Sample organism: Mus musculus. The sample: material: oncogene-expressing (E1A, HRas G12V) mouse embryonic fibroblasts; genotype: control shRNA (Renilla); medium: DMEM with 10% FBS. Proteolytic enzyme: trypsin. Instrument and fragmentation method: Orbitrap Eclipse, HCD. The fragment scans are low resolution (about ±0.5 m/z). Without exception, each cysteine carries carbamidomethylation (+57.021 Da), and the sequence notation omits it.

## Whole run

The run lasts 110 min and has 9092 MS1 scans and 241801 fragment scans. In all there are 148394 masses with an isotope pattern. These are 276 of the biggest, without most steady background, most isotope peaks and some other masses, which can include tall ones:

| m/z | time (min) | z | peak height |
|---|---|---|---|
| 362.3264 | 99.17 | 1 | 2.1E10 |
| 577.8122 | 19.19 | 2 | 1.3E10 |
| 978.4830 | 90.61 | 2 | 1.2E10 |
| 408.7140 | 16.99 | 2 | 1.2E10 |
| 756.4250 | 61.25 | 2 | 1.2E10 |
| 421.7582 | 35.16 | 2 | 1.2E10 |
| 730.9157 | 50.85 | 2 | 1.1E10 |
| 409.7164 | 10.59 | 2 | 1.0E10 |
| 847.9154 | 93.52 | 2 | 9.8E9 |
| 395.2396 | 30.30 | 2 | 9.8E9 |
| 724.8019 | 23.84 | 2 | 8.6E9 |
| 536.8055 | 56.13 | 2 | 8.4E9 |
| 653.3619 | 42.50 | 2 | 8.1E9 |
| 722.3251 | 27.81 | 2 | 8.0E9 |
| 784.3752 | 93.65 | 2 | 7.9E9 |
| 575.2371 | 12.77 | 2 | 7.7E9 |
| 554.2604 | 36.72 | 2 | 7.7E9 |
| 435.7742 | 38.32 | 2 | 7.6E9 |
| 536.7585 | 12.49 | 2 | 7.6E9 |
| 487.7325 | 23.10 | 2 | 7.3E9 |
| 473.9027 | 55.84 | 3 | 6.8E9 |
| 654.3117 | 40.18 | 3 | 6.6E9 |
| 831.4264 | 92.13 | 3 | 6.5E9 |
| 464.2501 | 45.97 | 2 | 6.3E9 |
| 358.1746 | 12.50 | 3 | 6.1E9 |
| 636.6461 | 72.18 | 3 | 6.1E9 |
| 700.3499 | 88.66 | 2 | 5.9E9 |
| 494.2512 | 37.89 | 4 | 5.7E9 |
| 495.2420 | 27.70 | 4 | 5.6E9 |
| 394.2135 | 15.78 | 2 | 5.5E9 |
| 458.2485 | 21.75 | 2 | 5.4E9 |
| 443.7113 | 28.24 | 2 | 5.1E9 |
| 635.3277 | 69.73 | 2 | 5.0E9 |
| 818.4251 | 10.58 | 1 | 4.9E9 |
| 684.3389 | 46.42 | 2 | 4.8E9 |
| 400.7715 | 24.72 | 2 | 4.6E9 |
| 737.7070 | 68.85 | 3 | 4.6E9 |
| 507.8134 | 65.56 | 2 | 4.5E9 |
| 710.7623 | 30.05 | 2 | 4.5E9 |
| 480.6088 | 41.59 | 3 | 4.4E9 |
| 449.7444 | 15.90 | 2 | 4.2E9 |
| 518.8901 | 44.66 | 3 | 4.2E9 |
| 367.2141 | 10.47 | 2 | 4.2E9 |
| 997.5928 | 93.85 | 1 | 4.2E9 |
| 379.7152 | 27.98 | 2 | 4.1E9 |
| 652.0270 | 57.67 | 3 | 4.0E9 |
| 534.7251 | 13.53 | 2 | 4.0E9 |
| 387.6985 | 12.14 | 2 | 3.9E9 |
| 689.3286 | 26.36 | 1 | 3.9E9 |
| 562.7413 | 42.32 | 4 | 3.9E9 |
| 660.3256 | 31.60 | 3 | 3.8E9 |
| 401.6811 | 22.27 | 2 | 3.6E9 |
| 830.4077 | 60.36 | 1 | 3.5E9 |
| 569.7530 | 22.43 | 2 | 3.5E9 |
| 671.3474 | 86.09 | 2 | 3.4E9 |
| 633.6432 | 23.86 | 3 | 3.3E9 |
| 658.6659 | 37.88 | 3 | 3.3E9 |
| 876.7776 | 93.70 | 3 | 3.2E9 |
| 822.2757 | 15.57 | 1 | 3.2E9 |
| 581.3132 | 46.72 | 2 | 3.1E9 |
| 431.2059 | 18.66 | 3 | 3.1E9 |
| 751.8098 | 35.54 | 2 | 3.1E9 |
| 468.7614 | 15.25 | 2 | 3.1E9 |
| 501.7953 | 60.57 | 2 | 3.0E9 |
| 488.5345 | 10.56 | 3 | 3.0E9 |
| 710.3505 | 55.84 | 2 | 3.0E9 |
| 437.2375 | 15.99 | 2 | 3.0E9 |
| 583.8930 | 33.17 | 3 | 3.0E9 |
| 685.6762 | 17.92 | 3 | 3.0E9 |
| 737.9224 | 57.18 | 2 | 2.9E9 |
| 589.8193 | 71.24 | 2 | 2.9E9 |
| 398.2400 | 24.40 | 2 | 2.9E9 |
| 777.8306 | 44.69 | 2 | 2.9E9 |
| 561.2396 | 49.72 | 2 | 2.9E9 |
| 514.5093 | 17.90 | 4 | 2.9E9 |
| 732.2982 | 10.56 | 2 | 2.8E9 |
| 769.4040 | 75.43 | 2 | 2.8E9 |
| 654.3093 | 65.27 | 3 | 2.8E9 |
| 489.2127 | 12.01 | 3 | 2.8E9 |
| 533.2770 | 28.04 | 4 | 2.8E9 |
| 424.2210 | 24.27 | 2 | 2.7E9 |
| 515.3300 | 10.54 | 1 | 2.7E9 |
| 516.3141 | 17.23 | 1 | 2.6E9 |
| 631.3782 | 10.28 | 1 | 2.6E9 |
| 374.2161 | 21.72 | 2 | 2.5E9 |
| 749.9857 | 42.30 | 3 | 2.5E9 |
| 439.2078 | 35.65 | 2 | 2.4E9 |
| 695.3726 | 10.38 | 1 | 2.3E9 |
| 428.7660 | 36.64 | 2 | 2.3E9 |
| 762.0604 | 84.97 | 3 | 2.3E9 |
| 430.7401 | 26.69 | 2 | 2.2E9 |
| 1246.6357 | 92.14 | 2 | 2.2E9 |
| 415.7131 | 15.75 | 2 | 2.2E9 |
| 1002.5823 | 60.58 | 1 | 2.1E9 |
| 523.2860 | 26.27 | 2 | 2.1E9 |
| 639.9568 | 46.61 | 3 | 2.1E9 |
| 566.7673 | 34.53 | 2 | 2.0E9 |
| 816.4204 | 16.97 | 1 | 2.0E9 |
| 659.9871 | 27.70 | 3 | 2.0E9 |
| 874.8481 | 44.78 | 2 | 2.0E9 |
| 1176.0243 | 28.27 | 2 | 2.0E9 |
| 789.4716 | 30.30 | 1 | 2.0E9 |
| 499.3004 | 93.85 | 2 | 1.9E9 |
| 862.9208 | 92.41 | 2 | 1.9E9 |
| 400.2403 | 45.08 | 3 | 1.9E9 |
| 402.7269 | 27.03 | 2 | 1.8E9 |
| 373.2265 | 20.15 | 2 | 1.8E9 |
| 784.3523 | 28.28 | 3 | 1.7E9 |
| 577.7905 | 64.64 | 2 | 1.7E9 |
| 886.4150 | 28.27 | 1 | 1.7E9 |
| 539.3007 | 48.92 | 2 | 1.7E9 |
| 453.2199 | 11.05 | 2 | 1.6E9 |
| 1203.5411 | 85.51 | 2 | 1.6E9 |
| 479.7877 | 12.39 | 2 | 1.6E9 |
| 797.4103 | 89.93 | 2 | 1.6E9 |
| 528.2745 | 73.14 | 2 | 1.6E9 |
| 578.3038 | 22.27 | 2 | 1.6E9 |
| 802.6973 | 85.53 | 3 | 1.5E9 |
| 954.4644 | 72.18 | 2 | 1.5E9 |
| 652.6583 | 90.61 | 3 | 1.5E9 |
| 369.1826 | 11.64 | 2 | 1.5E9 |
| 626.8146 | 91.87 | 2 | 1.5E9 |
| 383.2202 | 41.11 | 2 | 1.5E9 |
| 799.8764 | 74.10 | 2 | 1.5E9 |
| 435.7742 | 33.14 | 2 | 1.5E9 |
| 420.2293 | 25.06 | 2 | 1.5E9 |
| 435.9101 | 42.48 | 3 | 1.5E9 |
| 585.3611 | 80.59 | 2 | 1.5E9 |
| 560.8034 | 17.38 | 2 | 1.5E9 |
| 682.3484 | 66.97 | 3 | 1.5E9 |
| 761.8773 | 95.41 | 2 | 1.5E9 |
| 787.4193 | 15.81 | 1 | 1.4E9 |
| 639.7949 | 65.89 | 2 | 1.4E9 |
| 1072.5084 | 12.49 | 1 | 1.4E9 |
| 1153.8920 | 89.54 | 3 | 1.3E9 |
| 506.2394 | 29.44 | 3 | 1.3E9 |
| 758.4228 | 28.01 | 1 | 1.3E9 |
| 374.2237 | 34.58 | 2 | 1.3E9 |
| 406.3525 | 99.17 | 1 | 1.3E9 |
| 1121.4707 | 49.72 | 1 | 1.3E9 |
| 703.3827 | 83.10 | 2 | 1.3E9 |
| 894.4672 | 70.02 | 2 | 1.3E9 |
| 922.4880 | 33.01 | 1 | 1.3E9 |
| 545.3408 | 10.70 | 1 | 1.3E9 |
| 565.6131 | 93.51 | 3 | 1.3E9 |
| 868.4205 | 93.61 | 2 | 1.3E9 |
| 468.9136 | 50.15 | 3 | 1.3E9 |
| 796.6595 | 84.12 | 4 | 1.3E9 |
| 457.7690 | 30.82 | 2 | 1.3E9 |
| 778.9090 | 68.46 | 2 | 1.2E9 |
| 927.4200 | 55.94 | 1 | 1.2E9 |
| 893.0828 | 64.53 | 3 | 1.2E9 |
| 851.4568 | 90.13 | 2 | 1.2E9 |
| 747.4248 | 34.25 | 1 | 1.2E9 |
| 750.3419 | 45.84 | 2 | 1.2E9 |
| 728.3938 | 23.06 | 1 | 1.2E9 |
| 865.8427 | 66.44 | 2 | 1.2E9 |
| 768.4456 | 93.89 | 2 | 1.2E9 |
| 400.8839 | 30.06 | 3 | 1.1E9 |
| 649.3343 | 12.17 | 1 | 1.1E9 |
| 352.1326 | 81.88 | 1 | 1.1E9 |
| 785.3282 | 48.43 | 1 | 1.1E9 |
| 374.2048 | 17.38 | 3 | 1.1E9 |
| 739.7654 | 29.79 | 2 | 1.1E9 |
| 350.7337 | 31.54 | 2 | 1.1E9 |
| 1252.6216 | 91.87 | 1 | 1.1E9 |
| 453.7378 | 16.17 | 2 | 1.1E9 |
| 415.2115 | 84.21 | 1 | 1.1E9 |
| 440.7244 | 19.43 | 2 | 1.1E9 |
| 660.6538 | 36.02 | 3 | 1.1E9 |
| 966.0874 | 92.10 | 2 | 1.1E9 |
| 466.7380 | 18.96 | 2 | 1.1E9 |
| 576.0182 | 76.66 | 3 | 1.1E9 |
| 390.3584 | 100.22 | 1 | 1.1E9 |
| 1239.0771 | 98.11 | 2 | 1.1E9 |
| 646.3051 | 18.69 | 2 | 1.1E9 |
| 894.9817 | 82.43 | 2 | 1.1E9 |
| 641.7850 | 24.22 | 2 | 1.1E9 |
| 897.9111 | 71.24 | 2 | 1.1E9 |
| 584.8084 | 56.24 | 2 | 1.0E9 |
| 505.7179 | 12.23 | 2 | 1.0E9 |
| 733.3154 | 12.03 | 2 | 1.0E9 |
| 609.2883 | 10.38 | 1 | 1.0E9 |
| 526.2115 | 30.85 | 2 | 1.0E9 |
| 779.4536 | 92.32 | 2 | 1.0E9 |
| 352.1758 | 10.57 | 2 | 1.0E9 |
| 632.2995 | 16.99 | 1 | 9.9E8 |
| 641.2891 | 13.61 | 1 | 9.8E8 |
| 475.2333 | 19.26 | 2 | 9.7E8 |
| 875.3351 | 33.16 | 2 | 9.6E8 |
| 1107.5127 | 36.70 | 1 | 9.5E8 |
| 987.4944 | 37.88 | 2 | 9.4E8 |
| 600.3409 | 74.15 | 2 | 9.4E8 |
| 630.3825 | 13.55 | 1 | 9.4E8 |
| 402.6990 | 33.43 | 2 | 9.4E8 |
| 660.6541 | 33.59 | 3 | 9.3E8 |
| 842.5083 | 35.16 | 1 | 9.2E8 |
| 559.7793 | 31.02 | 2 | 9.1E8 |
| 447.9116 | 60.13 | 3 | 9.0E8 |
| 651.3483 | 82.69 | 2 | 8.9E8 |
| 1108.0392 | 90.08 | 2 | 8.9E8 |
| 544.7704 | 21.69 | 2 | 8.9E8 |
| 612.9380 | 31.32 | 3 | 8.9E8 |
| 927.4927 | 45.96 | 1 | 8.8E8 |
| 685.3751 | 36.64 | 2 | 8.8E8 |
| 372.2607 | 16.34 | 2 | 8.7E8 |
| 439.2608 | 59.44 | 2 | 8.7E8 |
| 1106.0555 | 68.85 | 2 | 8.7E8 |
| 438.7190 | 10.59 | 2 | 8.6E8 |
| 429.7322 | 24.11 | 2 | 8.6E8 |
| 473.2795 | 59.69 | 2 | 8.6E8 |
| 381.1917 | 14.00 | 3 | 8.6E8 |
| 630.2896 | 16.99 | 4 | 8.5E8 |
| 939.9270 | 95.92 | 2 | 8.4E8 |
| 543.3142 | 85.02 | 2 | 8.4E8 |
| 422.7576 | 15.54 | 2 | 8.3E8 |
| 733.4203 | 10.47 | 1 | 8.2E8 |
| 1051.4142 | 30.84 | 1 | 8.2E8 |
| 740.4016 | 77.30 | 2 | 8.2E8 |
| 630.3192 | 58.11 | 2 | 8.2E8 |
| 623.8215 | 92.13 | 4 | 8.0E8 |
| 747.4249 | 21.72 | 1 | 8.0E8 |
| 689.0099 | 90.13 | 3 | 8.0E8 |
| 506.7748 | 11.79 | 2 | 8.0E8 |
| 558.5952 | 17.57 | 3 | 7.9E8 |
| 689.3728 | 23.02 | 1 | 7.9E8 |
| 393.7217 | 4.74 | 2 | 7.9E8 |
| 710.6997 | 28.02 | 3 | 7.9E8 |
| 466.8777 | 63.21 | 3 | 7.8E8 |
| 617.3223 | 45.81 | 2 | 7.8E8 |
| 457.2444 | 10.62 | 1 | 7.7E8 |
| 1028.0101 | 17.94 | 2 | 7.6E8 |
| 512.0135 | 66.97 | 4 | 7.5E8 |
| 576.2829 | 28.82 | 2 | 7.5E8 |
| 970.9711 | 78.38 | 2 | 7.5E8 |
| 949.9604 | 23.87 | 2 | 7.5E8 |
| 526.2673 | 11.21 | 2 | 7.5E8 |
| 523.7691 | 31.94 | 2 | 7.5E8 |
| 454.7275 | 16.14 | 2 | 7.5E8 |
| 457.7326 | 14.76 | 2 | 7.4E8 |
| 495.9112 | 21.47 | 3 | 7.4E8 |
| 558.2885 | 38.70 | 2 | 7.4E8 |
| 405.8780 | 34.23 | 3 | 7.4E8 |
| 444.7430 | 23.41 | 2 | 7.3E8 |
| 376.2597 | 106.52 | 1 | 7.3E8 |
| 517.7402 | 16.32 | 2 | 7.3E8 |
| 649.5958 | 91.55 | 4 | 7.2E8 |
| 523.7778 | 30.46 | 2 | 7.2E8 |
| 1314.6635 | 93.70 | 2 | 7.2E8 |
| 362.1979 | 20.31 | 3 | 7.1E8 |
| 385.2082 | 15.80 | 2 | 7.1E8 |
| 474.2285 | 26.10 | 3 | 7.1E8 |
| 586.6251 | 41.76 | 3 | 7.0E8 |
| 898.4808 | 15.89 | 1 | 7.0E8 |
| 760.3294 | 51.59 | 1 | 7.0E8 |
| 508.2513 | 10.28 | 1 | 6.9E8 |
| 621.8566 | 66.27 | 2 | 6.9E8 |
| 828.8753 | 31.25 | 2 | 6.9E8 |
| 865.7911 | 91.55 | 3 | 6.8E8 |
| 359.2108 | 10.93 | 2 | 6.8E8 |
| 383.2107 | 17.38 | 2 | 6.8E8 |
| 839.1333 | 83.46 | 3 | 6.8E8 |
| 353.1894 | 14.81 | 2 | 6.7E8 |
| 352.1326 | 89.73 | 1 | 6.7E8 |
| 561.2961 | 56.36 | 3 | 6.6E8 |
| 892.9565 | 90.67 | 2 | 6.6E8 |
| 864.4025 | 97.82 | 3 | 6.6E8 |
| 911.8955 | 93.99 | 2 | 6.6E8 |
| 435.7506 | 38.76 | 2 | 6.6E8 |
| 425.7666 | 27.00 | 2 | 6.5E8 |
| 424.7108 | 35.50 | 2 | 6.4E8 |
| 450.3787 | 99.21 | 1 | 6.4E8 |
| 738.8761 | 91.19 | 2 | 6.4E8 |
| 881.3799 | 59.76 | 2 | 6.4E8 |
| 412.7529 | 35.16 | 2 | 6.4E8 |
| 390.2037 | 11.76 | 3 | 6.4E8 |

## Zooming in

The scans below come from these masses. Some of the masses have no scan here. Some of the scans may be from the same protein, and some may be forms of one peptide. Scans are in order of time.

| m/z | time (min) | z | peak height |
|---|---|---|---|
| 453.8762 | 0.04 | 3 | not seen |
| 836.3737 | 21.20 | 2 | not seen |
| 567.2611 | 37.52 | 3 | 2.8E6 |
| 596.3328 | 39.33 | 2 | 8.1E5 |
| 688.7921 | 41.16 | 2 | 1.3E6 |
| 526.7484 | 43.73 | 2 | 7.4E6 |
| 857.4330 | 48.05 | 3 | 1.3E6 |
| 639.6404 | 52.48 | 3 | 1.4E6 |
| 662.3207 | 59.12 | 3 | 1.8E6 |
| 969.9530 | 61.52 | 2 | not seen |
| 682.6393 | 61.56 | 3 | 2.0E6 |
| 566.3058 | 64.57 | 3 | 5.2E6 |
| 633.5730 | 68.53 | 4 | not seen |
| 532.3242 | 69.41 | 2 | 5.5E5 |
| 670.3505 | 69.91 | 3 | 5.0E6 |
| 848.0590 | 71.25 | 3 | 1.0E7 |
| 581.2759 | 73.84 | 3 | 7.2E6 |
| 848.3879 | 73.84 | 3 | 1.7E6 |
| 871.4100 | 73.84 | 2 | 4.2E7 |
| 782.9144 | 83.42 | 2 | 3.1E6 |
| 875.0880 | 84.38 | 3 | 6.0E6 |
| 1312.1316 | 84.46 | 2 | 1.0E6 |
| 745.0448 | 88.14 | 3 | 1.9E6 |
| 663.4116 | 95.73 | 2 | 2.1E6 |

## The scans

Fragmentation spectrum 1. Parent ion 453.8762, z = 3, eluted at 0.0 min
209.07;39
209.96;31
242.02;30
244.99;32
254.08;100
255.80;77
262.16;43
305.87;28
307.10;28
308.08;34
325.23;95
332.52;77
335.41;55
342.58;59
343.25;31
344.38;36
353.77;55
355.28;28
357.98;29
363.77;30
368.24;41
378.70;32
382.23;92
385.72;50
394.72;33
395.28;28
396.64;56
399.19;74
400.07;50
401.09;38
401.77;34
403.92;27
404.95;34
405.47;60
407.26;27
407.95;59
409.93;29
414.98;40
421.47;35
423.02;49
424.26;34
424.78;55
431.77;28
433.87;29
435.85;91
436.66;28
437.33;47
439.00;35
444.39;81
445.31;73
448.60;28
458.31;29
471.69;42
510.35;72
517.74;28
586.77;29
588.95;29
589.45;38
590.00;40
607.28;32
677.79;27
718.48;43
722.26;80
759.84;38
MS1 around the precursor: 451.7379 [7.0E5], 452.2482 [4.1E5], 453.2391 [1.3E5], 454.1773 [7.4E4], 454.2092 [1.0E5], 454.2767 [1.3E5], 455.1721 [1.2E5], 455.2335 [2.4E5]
Rank 1: RPAGQQDEDTDK [99%]
From: V-type proton ATPase subunit a (Tcirg1, Q91W06)
Peaks accounted for: 254.08 [b2], 255.80 [b5^2+], 262.16 [y2], 307.10 [b3-H2O], 325.23 [b3], 382.23 [b4], 510.35 [b5], 607.28 [y5], 722.26 [y6]

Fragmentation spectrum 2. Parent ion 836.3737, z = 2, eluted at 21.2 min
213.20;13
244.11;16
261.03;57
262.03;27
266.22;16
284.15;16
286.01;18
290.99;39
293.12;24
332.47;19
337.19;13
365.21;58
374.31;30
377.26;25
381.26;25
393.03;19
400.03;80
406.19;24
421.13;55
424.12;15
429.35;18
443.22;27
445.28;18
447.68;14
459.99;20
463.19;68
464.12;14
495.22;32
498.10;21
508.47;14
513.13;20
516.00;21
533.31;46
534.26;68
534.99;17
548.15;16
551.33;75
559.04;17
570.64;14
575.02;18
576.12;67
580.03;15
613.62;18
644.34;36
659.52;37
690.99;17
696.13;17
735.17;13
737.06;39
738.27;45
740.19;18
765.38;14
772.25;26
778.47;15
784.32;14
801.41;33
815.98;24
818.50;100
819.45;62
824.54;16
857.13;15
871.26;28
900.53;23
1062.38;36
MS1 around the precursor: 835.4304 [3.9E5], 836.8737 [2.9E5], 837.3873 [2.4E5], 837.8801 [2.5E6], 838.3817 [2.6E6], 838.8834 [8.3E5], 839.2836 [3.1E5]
Rank 1: [Gln->pyro-Glu]-QATASACQVQTGSDHK [90%]
From: ARF GTPase-activating protein GIT2 (Git2, Q9JLQ2)
Peaks accounted for: 266.22 [b3-H2O or y2-H2O], 284.15 [y2 or b3], 337.19 [b4-H2O], 381.26 [y3-H2O], 424.12 [b5-H2O], 495.22 [b6-H2O], 513.13 [b6], 644.34 [y6], 659.52 [y12^2+], 772.25 [y7], 784.32 [b8-NH3], 801.41 [b8], 871.26 [y8], 900.53 [b9]

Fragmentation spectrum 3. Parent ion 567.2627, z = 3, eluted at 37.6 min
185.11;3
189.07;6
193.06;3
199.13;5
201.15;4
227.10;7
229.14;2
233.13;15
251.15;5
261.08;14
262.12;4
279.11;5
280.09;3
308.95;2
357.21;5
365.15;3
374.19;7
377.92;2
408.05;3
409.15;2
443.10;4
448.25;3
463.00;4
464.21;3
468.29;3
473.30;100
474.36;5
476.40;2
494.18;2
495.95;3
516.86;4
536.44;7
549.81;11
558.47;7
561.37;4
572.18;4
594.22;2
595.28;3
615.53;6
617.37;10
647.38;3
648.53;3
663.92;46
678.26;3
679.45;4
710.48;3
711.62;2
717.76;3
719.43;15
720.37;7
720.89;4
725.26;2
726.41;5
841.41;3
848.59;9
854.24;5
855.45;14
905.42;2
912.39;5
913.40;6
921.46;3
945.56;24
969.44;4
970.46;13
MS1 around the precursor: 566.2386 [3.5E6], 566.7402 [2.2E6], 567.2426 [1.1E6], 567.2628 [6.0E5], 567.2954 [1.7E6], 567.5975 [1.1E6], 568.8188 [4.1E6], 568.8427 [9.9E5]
Rank 1: PYLPMGEASHPEESR [99%]
From: ARF GTPase-activating protein GIT2 (Git2, Q9JLQ2)
Peaks accounted for: 233.13 [a2], 261.08 [b2], 473.30 [b9^2+], 549.81 [y10^2+], 617.37 [y5], 663.92 [y12^2+], 912.39 [y8]

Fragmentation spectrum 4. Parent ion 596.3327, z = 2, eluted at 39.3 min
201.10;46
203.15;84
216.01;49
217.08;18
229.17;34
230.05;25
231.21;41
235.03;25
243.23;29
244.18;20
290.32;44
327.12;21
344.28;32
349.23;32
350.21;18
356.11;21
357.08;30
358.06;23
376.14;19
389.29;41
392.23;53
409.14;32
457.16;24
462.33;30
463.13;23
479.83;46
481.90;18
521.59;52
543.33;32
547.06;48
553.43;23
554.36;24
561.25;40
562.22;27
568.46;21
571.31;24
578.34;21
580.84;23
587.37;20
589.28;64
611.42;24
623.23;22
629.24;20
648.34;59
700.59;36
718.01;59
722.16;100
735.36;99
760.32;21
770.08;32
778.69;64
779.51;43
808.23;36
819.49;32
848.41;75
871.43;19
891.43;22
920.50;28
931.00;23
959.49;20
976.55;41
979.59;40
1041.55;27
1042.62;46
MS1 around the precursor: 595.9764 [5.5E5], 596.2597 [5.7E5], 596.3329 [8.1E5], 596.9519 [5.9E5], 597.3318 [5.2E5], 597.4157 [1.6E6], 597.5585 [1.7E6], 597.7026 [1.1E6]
Rank 1: TNQLSSVITTK [99%]
From: Nuclear pore complex protein Nup160 (Nup160, Q9Z0W3)
Peaks accounted for: 216.01 [b2], 327.12 [b3-NH3], 349.23 [y3], 457.16 [b4], 462.33 [y4], 561.25 [y5], 587.37 [precursor-H2O^2+], 648.34 [y6], 735.36 [y7], 848.41 [y8], 959.49 [y9-NH3], 976.55 [y9]

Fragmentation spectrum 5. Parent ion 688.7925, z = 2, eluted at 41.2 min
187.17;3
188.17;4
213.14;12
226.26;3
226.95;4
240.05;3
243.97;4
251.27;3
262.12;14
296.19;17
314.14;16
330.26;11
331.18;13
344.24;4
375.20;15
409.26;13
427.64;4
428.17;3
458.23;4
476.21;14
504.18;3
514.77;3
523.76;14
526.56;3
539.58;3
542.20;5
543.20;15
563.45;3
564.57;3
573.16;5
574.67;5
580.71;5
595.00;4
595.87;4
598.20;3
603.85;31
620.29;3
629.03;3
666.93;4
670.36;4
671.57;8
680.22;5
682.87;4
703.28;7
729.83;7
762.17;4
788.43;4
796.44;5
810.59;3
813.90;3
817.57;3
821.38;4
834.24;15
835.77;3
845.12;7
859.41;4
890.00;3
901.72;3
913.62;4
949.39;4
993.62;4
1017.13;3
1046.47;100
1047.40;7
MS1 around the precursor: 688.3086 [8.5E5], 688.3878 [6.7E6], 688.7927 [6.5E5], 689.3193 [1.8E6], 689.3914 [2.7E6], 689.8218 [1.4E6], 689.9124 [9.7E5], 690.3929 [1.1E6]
Rank 1: GLCPDMCPAAER [99%]
From: SAC3 domain-containing protein 1 (Sac3d1, A6H687)
Peaks accounted for: 314.14 [b3-NH3], 331.18 [b3], 375.20 [y3], 523.76 [y9^2+], 543.20 [b5 or y5], 603.85 [y10^2+], 703.28 [y6], 834.24 [b7 or y7], 949.39 [y8], 1046.47 [y9], 1047.40 [y9 isotope]

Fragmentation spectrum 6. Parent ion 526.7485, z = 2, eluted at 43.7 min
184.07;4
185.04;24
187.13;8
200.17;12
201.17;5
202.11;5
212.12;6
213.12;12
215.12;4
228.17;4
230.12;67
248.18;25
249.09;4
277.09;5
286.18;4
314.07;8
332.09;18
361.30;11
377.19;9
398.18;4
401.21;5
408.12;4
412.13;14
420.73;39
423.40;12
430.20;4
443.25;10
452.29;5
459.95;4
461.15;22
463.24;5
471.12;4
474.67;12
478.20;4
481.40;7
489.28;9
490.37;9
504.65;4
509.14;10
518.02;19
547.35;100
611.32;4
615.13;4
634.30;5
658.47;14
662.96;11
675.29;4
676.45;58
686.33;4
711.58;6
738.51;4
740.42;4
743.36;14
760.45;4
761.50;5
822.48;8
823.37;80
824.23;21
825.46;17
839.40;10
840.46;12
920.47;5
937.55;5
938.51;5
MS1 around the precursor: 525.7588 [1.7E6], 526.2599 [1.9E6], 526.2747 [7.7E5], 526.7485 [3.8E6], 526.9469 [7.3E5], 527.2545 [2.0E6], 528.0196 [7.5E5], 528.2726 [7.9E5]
Rank 1: NN[Deamidated]FEGEITK [60%]; or N[Deamidated]NFEGEITK [40%]
From: Protein disulfide-isomerase (P4hb, P09103)
Peaks accounted for, assuming the first: 212.12 [b2-H2O], 213.12 [b2-NH3], 230.12 [b2], 248.18 [y2], 361.30 [y3], 377.19 [b3], 478.20 [a4], 489.28 [b4-NH3], 490.37 [y4], 518.02 [precursor-H2O^2+], 547.35 [y5], 658.47 [y6-H2O], 675.29 [b6-NH3], 676.45 [y6], 823.37 [y7], 824.23 [y7 isotope], 920.47 [y8-H2O]

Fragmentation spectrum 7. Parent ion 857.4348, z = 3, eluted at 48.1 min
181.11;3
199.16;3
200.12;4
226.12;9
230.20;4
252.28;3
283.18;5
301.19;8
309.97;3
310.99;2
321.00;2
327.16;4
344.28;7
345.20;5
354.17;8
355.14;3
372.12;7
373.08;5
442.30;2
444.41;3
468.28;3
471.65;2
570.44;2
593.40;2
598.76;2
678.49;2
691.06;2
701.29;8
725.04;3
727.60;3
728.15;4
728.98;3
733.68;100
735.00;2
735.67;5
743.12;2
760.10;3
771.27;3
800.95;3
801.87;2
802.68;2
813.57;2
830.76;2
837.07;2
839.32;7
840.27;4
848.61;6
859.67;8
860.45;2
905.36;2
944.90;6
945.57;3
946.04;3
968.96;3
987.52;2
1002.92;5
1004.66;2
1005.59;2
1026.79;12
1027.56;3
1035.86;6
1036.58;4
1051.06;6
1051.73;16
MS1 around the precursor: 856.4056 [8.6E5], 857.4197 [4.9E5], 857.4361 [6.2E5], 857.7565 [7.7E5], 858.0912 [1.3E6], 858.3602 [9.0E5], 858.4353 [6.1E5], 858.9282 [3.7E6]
Rank 1: no confident match

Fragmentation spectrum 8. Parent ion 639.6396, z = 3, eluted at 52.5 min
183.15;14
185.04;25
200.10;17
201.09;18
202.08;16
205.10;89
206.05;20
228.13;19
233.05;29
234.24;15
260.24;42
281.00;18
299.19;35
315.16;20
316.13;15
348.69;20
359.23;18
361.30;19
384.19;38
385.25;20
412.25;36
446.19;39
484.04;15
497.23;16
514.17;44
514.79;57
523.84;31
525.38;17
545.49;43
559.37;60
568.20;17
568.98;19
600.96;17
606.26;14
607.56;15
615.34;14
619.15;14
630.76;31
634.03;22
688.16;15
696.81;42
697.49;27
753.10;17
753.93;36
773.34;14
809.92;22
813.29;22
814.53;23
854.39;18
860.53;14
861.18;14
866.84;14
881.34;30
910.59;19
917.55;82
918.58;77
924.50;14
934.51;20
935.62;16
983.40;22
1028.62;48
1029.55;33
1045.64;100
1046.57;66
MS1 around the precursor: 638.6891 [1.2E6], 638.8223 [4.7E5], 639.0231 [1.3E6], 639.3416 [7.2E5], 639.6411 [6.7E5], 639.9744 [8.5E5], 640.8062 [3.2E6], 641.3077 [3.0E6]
Rank 1: PSNILYMDESAHPDSIK [99%]
From: Ribosomal protein S6 kinase alpha-6 (Rps6ka6, Q7TPS0)
Peaks accounted for: 185.04 [b2], 260.24 [y2], 299.19 [b3], 348.69 [y6^2+], 412.25 [b4], 525.38 [b5], 559.37 [y5], 615.34 [y11^2+], 696.81 [y12^2+], 809.92 [y14^2+], 854.39 [y8], 866.84 [y15^2+], 910.59 [y16^2+], 934.51 [b8], 983.40 [y9]

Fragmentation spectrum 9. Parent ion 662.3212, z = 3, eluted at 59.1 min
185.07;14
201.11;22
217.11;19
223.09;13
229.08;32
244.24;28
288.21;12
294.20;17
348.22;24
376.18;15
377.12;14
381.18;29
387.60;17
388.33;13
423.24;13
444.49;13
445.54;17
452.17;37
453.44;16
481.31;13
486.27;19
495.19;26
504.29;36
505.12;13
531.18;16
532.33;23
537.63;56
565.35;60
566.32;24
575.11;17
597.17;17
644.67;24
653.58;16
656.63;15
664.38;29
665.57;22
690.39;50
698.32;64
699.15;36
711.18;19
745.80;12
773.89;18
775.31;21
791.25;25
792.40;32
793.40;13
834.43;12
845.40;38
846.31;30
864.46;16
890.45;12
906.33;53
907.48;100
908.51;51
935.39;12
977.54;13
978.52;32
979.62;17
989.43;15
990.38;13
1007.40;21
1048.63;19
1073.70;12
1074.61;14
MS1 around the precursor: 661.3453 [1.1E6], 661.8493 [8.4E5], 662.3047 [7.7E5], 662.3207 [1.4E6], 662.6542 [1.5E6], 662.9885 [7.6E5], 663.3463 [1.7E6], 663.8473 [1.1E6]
Rank 1: SRETTDTDTADQVIASFK [99%]
From: Alpha-actinin-4 (Actn4, P57780)
Peaks accounted for: 244.24 [b2], 288.21 [b5^2+], 294.20 [y2], 381.18 [y3], 452.17 [y4], 495.19 [b9-H2O^2+], 504.29 [b9^2+], 565.35 [y5], 566.32 [y5 isotope], 597.17 [b11^2+], 656.63 [precursor-H2O^3+], 664.38 [y6], 690.39 [b6], 791.25 [b7], 792.40 [y7], 793.40 [y7 isotope], 890.45 [y8-NH3], 906.33 [b8], 907.48 [y8], 908.51 [y8 isotope], 978.52 [y9], 979.62 [y9 isotope], 989.43 [b9-H2O], 1007.40 [b9]

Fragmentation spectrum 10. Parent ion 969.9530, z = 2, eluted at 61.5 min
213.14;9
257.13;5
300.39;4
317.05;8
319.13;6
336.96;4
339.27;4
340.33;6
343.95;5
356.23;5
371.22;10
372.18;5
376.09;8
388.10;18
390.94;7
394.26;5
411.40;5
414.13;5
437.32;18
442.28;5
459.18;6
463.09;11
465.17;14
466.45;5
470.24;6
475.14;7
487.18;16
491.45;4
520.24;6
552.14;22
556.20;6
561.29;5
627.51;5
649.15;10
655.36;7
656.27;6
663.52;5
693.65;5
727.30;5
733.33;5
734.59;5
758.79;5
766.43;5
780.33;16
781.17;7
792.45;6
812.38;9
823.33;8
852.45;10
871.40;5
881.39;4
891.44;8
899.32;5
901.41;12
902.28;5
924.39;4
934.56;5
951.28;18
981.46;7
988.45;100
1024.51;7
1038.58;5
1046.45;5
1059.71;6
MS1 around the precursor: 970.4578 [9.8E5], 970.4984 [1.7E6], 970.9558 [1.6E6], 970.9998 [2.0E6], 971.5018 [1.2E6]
Rank 1: MGQAVPAPAGAPPGGQPDYSA [99%]
From: Far upstream element-binding protein 1 (Fubp1, Q91WJ8)
Peaks accounted for: 317.05 [b3], 371.22 [b4-NH3], 388.10 [b4], 459.18 [a5], 470.24 [b5-NH3], 487.18 [b5], 552.14 [y5], 556.20 [a6], 655.36 [b7], 823.33 [b9], 891.44 [y9], 951.28 [b11], 988.45 [y10]

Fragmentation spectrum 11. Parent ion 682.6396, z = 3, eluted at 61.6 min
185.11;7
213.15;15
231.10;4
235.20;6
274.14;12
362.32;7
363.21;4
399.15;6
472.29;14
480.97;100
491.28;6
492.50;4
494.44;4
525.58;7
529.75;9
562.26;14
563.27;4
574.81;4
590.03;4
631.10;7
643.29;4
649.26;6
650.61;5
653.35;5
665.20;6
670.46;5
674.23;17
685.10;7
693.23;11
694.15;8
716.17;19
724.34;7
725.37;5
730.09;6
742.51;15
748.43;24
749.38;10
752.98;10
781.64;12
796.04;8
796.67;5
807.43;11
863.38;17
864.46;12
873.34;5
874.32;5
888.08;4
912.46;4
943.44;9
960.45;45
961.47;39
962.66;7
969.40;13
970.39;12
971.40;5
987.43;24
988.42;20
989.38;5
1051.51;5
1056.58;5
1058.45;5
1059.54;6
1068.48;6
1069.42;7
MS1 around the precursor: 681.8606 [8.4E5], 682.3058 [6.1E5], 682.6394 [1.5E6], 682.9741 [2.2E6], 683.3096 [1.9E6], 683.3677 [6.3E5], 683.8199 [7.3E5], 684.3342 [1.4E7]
Rank 1: EEFQHAMGGVPDWAEAGSK [99%]
From: U3 small nucleolar RNA-associated protein 18 homolog (Utp18, Q5SSI6)
Peaks accounted for: 231.10 [a2], 274.14 [y3-NH3], 362.32 [y4], 480.97 [y9^2+], 491.28 [y5], 494.44 [b9^2+], 562.26 [y6], 563.27 [y6 isotope], 724.34 [b6-H2O], 748.43 [y7], 749.38 [y7 isotope], 863.38 [y8], 864.46 [y8 isotope], 873.34 [b7], 912.46 [b8-H2O], 943.44 [y9-NH3], 960.45 [y9], 969.40 [b9-H2O], 987.43 [b9], 1059.54 [y10], 1068.48 [b10-H2O], 1069.42 [b10-NH3]

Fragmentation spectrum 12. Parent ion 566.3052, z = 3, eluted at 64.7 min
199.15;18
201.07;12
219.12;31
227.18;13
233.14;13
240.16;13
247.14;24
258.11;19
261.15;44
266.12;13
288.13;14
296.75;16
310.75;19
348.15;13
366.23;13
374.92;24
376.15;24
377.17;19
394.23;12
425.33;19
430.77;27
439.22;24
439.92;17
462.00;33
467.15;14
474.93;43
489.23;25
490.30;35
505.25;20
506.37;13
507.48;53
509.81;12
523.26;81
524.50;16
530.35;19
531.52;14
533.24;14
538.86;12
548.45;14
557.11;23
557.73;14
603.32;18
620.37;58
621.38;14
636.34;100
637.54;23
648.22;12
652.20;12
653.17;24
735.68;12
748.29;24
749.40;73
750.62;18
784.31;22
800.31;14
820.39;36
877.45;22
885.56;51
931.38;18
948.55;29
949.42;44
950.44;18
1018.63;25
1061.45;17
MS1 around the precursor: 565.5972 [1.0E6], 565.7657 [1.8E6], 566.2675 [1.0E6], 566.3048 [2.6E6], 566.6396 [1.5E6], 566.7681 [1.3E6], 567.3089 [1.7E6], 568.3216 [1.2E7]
Rank 1: QHQLIQEALIFDNK [99%]
From: Alpha-actinin-4 (Actn4, P57780)
Peaks accounted for: 261.15 [y2], 266.12 [b2], 310.75 [b5^2+], 366.23 [a3], 374.92 [b6^2+], 376.15 [y3], 394.23 [b3], 439.22 [b7^2+], 474.93 [b8^2+], 489.23 [b4-H2O], 505.25 [y4-H2O], 523.26 [y4], 603.32 [b5-NH3], 620.37 [b5], 621.38 [b5 isotope], 636.34 [y5], 637.54 [y5 isotope], 749.40 [y6], 820.39 [y7], 877.45 [b7], 948.55 [b8], 949.42 [y8], 950.44 [y8 isotope]

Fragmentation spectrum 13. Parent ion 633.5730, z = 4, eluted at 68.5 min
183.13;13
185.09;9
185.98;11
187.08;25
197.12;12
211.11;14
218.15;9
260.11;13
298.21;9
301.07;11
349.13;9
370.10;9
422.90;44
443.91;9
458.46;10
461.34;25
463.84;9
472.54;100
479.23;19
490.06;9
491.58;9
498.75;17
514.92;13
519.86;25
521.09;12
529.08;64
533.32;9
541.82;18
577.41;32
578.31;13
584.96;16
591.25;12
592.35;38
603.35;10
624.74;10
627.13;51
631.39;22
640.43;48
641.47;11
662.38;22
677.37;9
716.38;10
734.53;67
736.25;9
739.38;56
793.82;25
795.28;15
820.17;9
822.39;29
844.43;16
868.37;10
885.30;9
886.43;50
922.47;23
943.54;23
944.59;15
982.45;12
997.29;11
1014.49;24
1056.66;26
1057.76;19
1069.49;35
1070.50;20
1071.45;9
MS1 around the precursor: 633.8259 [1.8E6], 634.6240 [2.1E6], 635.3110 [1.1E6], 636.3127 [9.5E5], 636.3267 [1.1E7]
Rank 1: SHHLQLQVIPVPLSCCATDDIK [99%]
From: CWF19-like protein 1 (Cwf19l1, Q8CI33)
Peaks accounted for: 197.12 [a2], 260.11 [y2], 422.90 [b7^2+], 472.54 [b8^2+], 529.08 [b9^2+], 577.41 [b10^2+], 591.25 [y5], 603.35 [b5], 627.13 [b11^2+], 640.43 [y11^2+], 662.38 [y6], 716.38 [b6], 822.39 [y7], 844.43 [b7 or y15^2+], 943.54 [b8], 944.59 [b8 isotope], 982.45 [y8], 1056.66 [b9], 1057.76 [b9 isotope], 1069.49 [y9], 1070.50 [y9 isotope]

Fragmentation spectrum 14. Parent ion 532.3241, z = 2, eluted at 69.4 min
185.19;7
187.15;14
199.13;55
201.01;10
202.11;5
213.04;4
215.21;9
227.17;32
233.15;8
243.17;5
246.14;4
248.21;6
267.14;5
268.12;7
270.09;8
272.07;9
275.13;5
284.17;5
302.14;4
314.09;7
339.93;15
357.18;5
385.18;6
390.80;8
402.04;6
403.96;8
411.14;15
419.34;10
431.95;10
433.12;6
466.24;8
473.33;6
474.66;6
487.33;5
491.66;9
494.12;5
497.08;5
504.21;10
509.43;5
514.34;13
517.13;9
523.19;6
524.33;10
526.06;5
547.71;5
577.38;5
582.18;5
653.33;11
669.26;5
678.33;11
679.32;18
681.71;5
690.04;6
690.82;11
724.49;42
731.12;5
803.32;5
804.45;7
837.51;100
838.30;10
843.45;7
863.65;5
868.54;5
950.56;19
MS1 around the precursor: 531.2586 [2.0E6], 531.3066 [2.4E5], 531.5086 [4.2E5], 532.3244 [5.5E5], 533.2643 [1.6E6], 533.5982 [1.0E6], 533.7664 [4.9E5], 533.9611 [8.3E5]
Rank 1: LLLAEIYTK [99%]
From: 4-trimethylaminobutyraldehyde dehydrogenase (Aldh9a1, Q9JLJ2)
Peaks accounted for: 199.13 [a2], 227.17 [b2], 248.21 [y2], 411.14 [y3 or b4], 419.34 [y7^2+], 524.33 [y4], 653.33 [y5 or b6], 724.49 [y6], 837.51 [y7], 950.56 [y8]

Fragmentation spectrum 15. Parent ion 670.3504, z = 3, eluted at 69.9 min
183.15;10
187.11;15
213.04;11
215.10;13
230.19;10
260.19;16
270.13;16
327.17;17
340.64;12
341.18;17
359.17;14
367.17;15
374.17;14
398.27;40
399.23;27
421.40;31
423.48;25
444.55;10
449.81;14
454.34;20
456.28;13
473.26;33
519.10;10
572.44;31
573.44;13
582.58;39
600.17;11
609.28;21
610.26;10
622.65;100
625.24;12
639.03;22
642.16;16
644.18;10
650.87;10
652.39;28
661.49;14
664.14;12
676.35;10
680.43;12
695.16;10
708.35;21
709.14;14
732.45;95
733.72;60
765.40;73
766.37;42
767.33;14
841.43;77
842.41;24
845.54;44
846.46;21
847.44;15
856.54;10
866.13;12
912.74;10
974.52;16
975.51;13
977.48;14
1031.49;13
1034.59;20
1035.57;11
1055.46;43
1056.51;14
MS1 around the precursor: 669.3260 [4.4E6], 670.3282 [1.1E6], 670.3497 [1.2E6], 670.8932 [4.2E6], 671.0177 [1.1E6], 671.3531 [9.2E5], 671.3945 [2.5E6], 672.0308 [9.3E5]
Rank 1: [Gln->pyro-Glu]-QCSLKPTQEIPQDLQIK [90%]
From: Mixed lineage kinase domain-like protein (Mlkl, Q9D2Y4)
Peaks accounted for: 260.19 [y2], 341.18 [b3-H2O], 359.17 [b3], 421.40 [y7^2+], 600.17 [b5], 841.43 [y7], 842.41 [y7 isotope], 1055.46 [b9], 1056.51 [b9 isotope]

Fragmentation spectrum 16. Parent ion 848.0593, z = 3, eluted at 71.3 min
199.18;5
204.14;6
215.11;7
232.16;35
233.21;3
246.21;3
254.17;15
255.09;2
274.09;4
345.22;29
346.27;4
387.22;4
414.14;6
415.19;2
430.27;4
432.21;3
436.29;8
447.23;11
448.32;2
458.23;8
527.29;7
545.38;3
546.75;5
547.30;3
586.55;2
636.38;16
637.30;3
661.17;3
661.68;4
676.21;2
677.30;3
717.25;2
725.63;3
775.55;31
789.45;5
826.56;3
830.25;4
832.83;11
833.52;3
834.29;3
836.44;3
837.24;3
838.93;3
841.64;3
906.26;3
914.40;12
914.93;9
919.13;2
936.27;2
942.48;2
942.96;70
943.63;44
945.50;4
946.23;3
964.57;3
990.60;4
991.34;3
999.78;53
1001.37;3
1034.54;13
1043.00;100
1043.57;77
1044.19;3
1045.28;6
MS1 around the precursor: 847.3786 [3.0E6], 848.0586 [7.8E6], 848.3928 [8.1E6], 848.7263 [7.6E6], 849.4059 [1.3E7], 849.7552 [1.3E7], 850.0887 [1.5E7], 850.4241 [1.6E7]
Rank 1: ACLISLGYDVENDRQGDAEFNR [99%]
From: Alpha-actinin-4 (Actn4, P57780)
Peaks accounted for: 204.14 [a2], 232.16 [b2], 345.22 [b3], 436.29 [y3], 458.23 [b4], 527.29 [b5-H2O], 545.38 [b5], 636.38 [y5], 637.30 [y5 isotope], 775.55 [y13^2+], 832.83 [y14^2+], 914.40 [y15^2+], 942.96 [y16^2+], 999.78 [y17^2+], 1043.00 [y18^2+]

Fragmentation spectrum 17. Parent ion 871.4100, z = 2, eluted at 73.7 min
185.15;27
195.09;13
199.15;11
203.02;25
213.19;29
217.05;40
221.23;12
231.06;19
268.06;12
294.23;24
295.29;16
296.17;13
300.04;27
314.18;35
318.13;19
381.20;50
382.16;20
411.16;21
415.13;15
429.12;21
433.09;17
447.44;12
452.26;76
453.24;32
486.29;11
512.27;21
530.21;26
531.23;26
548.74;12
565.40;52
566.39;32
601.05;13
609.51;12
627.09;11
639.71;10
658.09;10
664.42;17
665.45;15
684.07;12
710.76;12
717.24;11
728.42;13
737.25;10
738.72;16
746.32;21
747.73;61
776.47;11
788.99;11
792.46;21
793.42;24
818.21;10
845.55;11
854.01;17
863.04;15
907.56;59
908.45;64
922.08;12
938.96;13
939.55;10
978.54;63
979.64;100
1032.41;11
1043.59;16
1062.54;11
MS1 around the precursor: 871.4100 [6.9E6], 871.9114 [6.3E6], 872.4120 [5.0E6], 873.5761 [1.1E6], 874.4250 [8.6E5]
Against scan 9, the neutral mass is about 243.14 Da lighter. Shared peaks include scan 9's y2, y3, y4, y5, y6, y7, y8 and y9.
Rank 1: ETTDTDTADQVIASFK [99%]
From: Alpha-actinin-4 (Actn4, P57780)
Peaks accounted for: 203.02 [a2], 213.19 [b2-H2O], 231.06 [b2], 294.23 [y2], 314.18 [b3-H2O], 381.20 [y3], 429.12 [b4-H2O], 452.26 [y4], 453.24 [y4 isotope], 530.21 [b5-H2O], 565.40 [y5], 664.42 [y6], 746.32 [b7-H2O], 792.46 [y7], 907.56 [y8], 978.54 [y9], 1062.54 [y10-NH3]

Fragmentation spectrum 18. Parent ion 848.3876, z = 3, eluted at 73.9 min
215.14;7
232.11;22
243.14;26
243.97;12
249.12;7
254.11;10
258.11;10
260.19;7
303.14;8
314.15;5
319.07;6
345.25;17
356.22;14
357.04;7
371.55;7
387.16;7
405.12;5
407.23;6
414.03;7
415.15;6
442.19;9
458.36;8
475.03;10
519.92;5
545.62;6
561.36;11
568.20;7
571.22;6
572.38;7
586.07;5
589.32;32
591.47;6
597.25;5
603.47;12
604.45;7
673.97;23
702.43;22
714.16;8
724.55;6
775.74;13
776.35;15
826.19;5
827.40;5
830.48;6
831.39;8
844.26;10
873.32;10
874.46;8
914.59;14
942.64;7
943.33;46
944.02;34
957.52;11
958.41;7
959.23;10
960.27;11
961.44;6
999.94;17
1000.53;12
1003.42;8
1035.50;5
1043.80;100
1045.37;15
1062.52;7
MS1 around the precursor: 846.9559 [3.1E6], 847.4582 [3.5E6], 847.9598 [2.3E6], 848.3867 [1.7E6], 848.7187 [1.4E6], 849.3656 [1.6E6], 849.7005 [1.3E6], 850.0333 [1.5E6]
Rank 1: ACLISLGYDVEN[Deamidated]DRQGDAEFNR [40%]; or ACLISLGYDVENDRQGDAEFN[Deamidated]R [35%]
From: Alpha-actinin-4 (Actn4, P57780), if the peptide is right
Peaks accounted for, assuming the first: 232.11 [b2], 345.25 [b3], 458.36 [b4], 775.74 [y13^2+], 943.33 [y16^2+], 999.94 [y17^2+], 1043.80 [y18^2+], 1045.37 [b19-H2O^2+]

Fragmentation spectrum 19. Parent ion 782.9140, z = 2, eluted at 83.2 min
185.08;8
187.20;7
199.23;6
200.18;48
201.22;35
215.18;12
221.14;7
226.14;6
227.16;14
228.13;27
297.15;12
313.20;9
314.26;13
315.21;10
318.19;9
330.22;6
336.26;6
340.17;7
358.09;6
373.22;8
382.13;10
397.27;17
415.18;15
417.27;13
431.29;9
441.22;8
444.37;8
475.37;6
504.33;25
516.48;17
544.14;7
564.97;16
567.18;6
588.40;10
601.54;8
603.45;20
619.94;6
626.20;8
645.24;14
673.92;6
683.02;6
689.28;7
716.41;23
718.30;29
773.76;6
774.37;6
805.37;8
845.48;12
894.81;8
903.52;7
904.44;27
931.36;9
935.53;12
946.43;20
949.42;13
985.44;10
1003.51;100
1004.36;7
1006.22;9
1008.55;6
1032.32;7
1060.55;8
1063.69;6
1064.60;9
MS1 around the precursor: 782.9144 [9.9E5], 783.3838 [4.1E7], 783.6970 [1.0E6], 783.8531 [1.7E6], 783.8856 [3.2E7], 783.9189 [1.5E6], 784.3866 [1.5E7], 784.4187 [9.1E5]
Rank 1: SILTFGTEAEVLER [99%]
From: 4-trimethylaminobutyraldehyde dehydrogenase (Aldh9a1, Q9JLJ2)
Peaks accounted for: 314.26 [b3], 397.27 [b4-H2O], 415.18 [b4], 417.27 [y3], 516.48 [y4], 601.54 [b6-H2O], 645.24 [y5], 683.02 [y12^2+], 716.41 [y6], 845.48 [y7], 946.43 [y8], 985.44 [y9-H2O], 1003.51 [y9], 1004.36 [y9 isotope]

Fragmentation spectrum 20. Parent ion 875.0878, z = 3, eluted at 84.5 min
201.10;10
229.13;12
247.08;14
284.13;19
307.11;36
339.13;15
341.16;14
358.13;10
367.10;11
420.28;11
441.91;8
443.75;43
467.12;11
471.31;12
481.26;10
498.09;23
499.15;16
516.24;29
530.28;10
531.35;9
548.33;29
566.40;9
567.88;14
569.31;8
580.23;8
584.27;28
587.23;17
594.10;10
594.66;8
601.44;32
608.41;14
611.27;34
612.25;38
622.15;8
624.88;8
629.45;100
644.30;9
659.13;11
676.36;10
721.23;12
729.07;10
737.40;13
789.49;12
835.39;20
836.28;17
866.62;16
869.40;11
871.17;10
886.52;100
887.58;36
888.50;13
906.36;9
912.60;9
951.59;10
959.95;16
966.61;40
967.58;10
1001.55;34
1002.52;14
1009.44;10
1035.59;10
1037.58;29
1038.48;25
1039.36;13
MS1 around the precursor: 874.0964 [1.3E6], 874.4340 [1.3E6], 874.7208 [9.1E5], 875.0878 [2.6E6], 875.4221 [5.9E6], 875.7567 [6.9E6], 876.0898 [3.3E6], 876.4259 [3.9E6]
Rank 1: DIIEHLNMAGGPADTSDPLQQICK [99%]
From: Nuclear pore glycoprotein p62 (Nup62, Q63850)
Peaks accounted for: 201.10 [a2], 229.13 [b2], 307.11 [y2], 420.28 [y3], 443.75 [y7^2+], 471.31 [b4], 530.28 [y4-H2O], 548.33 [y4], 608.41 [b5], 624.88 [b12^2+], 676.36 [y5], 789.49 [y6], 835.39 [b7], 886.52 [y7], 887.58 [y7 isotope], 966.61 [b8], 967.58 [b8 isotope], 1001.55 [y8], 1002.52 [y8 isotope], 1037.58 [b9]

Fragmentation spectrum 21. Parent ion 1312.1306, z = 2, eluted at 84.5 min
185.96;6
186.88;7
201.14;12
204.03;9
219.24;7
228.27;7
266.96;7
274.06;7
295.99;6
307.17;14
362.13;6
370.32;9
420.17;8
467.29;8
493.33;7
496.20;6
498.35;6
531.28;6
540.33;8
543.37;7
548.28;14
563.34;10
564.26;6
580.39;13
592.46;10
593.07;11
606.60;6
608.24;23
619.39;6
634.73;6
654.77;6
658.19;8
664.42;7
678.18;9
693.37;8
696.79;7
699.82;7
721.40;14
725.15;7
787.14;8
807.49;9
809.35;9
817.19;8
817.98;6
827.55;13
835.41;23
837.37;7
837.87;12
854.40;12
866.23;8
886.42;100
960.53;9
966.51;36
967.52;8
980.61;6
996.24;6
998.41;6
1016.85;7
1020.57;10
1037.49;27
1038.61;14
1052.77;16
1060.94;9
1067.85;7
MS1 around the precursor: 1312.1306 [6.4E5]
The same neutral mass as scan 20, in a different charge state and at about the same time. Shared peaks include scan 20's b5, b7, b8, b9, y2, y3, y4 and y7.
Rank 1: DIIEHLNMAGGPADTSDPLQQICK [90%]
From: Nuclear pore glycoprotein p62 (Nup62, Q63850)
Peaks accounted for: 201.14 [a2], 307.17 [y2], 420.17 [y3], 531.28 [y4-NH3], 548.28 [y4], 580.39 [a5], 608.24 [b5], 693.37 [a6], 721.40 [b6], 807.49 [a7], 835.41 [b7], 886.42 [y7], 966.51 [b8], 967.52 [b8 isotope], 1020.57 [b9-NH3], 1037.49 [b9], 1038.61 [b9 isotope]

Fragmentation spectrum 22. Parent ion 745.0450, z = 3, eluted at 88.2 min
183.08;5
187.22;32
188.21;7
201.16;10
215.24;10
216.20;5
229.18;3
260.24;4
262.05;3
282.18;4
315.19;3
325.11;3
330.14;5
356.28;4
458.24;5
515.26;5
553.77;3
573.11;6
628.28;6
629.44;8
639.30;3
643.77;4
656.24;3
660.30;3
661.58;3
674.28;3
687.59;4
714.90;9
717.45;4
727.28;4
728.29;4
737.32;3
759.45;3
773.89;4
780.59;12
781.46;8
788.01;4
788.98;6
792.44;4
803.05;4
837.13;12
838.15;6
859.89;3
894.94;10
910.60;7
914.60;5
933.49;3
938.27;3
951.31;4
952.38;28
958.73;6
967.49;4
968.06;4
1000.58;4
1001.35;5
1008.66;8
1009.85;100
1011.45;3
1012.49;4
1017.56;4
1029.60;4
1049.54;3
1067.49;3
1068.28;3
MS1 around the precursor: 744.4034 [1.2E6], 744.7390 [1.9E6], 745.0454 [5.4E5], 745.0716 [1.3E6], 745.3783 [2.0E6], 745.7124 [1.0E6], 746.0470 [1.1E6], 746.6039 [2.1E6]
Rank 1: VTVNTNMTDLN[Deamidated]DYLQHILK [90%]
From: Coatomer subunit beta (Copb1, Q9JIF7)
Peaks accounted for: 187.22 [y3^2+], 201.16 [b2], 260.24 [y2], 282.18 [b3-H2O], 803.05 [y13^2+], 910.60 [y15^2+], 914.60 [y7], 967.49 [y16^2+], 1029.60 [y8]

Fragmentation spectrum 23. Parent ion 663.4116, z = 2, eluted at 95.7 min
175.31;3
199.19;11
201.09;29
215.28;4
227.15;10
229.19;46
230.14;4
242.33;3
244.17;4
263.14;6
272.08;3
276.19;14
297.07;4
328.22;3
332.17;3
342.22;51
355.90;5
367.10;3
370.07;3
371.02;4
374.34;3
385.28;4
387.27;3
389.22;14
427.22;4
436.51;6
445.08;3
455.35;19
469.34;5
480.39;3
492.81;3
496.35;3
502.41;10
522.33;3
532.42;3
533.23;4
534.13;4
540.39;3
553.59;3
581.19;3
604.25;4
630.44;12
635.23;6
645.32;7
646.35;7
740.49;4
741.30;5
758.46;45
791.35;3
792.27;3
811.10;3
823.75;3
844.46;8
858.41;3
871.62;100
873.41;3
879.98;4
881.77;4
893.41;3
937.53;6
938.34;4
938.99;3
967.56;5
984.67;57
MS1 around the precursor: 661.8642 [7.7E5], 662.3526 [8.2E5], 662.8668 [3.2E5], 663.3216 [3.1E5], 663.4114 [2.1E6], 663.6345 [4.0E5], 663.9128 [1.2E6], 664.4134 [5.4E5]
Rank 1: DLLILQQLLTR [99%]
From: Nuclear pore complex protein Nup160 (Nup160, Q9Z0W3)
Peaks accounted for: 175.31 [y1], 201.09 [a2], 229.19 [b2], 276.19 [y2], 342.22 [b3], 389.22 [y3], 455.35 [b4], 502.41 [y4], 630.44 [y5], 740.49 [y6-H2O], 758.46 [y6], 871.62 [y7], 937.53 [b8], 938.34 [b8 isotope], 984.67 [y8]

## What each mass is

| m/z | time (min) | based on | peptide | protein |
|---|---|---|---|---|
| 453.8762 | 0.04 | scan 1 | RPAGQQDEDTDK | Tcirg1 |
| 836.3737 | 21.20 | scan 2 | [Gln->pyro-Glu]-QATASACQVQTGSDHK | Git2 |
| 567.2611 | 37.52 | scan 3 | PYLPMGEASHPEESR | Git2 |
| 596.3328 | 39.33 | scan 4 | TNQLSSVITTK | Nup160 |
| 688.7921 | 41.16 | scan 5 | GLCPDMCPAAER | Sac3d1 |
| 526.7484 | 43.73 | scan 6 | NN[Deamidated]FEGEITK (site uncertain) | P4hb |
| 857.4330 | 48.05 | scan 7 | not assigned | - |
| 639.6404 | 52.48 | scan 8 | PSNILYMDESAHPDSIK | Rps6ka6 |
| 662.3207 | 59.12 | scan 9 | SRETTDTDTADQVIASFK | Actn4 |
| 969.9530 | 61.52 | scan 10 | MGQAVPAPAGAPPGGQPDYSA | Fubp1 |
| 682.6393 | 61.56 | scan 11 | EEFQHAMGGVPDWAEAGSK | Utp18 |
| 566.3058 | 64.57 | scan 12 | QHQLIQEALIFDNK | Actn4 |
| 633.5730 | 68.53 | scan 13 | SHHLQLQVIPVPLSCCATDDIK | Cwf19l1 |
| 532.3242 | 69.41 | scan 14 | LLLAEIYTK | Aldh9a1 |
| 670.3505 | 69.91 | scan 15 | [Gln->pyro-Glu]-QCSLKPTQEIPQDLQIK | Mlkl |
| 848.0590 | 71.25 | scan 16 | ACLISLGYDVENDRQGDAEFNR | Actn4 |
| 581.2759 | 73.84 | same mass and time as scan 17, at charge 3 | ETTDTDTADQVIASFK | Actn4 |
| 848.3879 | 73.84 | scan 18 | ACLISLGYDVEN[Deamidated]DRQGDAEFNR (only a guess) | Actn4, if the peptide is right |
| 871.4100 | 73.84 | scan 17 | ETTDTDTADQVIASFK | Actn4 |
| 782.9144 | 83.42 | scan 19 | SILTFGTEAEVLER | Aldh9a1 |
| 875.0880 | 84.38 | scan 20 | DIIEHLNMAGGPADTSDPLQQICK | Nup62 |
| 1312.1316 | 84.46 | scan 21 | DIIEHLNMAGGPADTSDPLQQICK | Nup62 |
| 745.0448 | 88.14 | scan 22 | VTVNTNMTDLN[Deamidated]DYLQHILK | Copb1 |
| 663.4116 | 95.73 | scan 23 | DLLILQQLLTR | Nup160 |

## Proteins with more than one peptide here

- Scans 2 and 3: 2 peptides of ARF GTPase-activating protein GIT2 (Git2, Q9JLQ2). These scans cover residues 427-442 and 473-487 of its 708 residues.
- Scans 4 and 23: 2 peptides of Nuclear pore complex protein Nup160 (Nup160, Q9Z0W3). These scans cover residues 699-709 and 1236-1246 of its 1402 residues.
- Scans 9, 12, 16 and 17: 4 peptides of Alpha-actinin-4 (Actn4, P57780). These scans cover residues 711-724, 793-814 and 837-854 of its 912 residues. Scan 18 may belong here too.
- Scans 14 and 19: 2 peptides of 4-trimethylaminobutyraldehyde dehydrogenase (Aldh9a1, Q9JLJ2). These scans cover residues 190-198 and 398-411 of its 494 residues.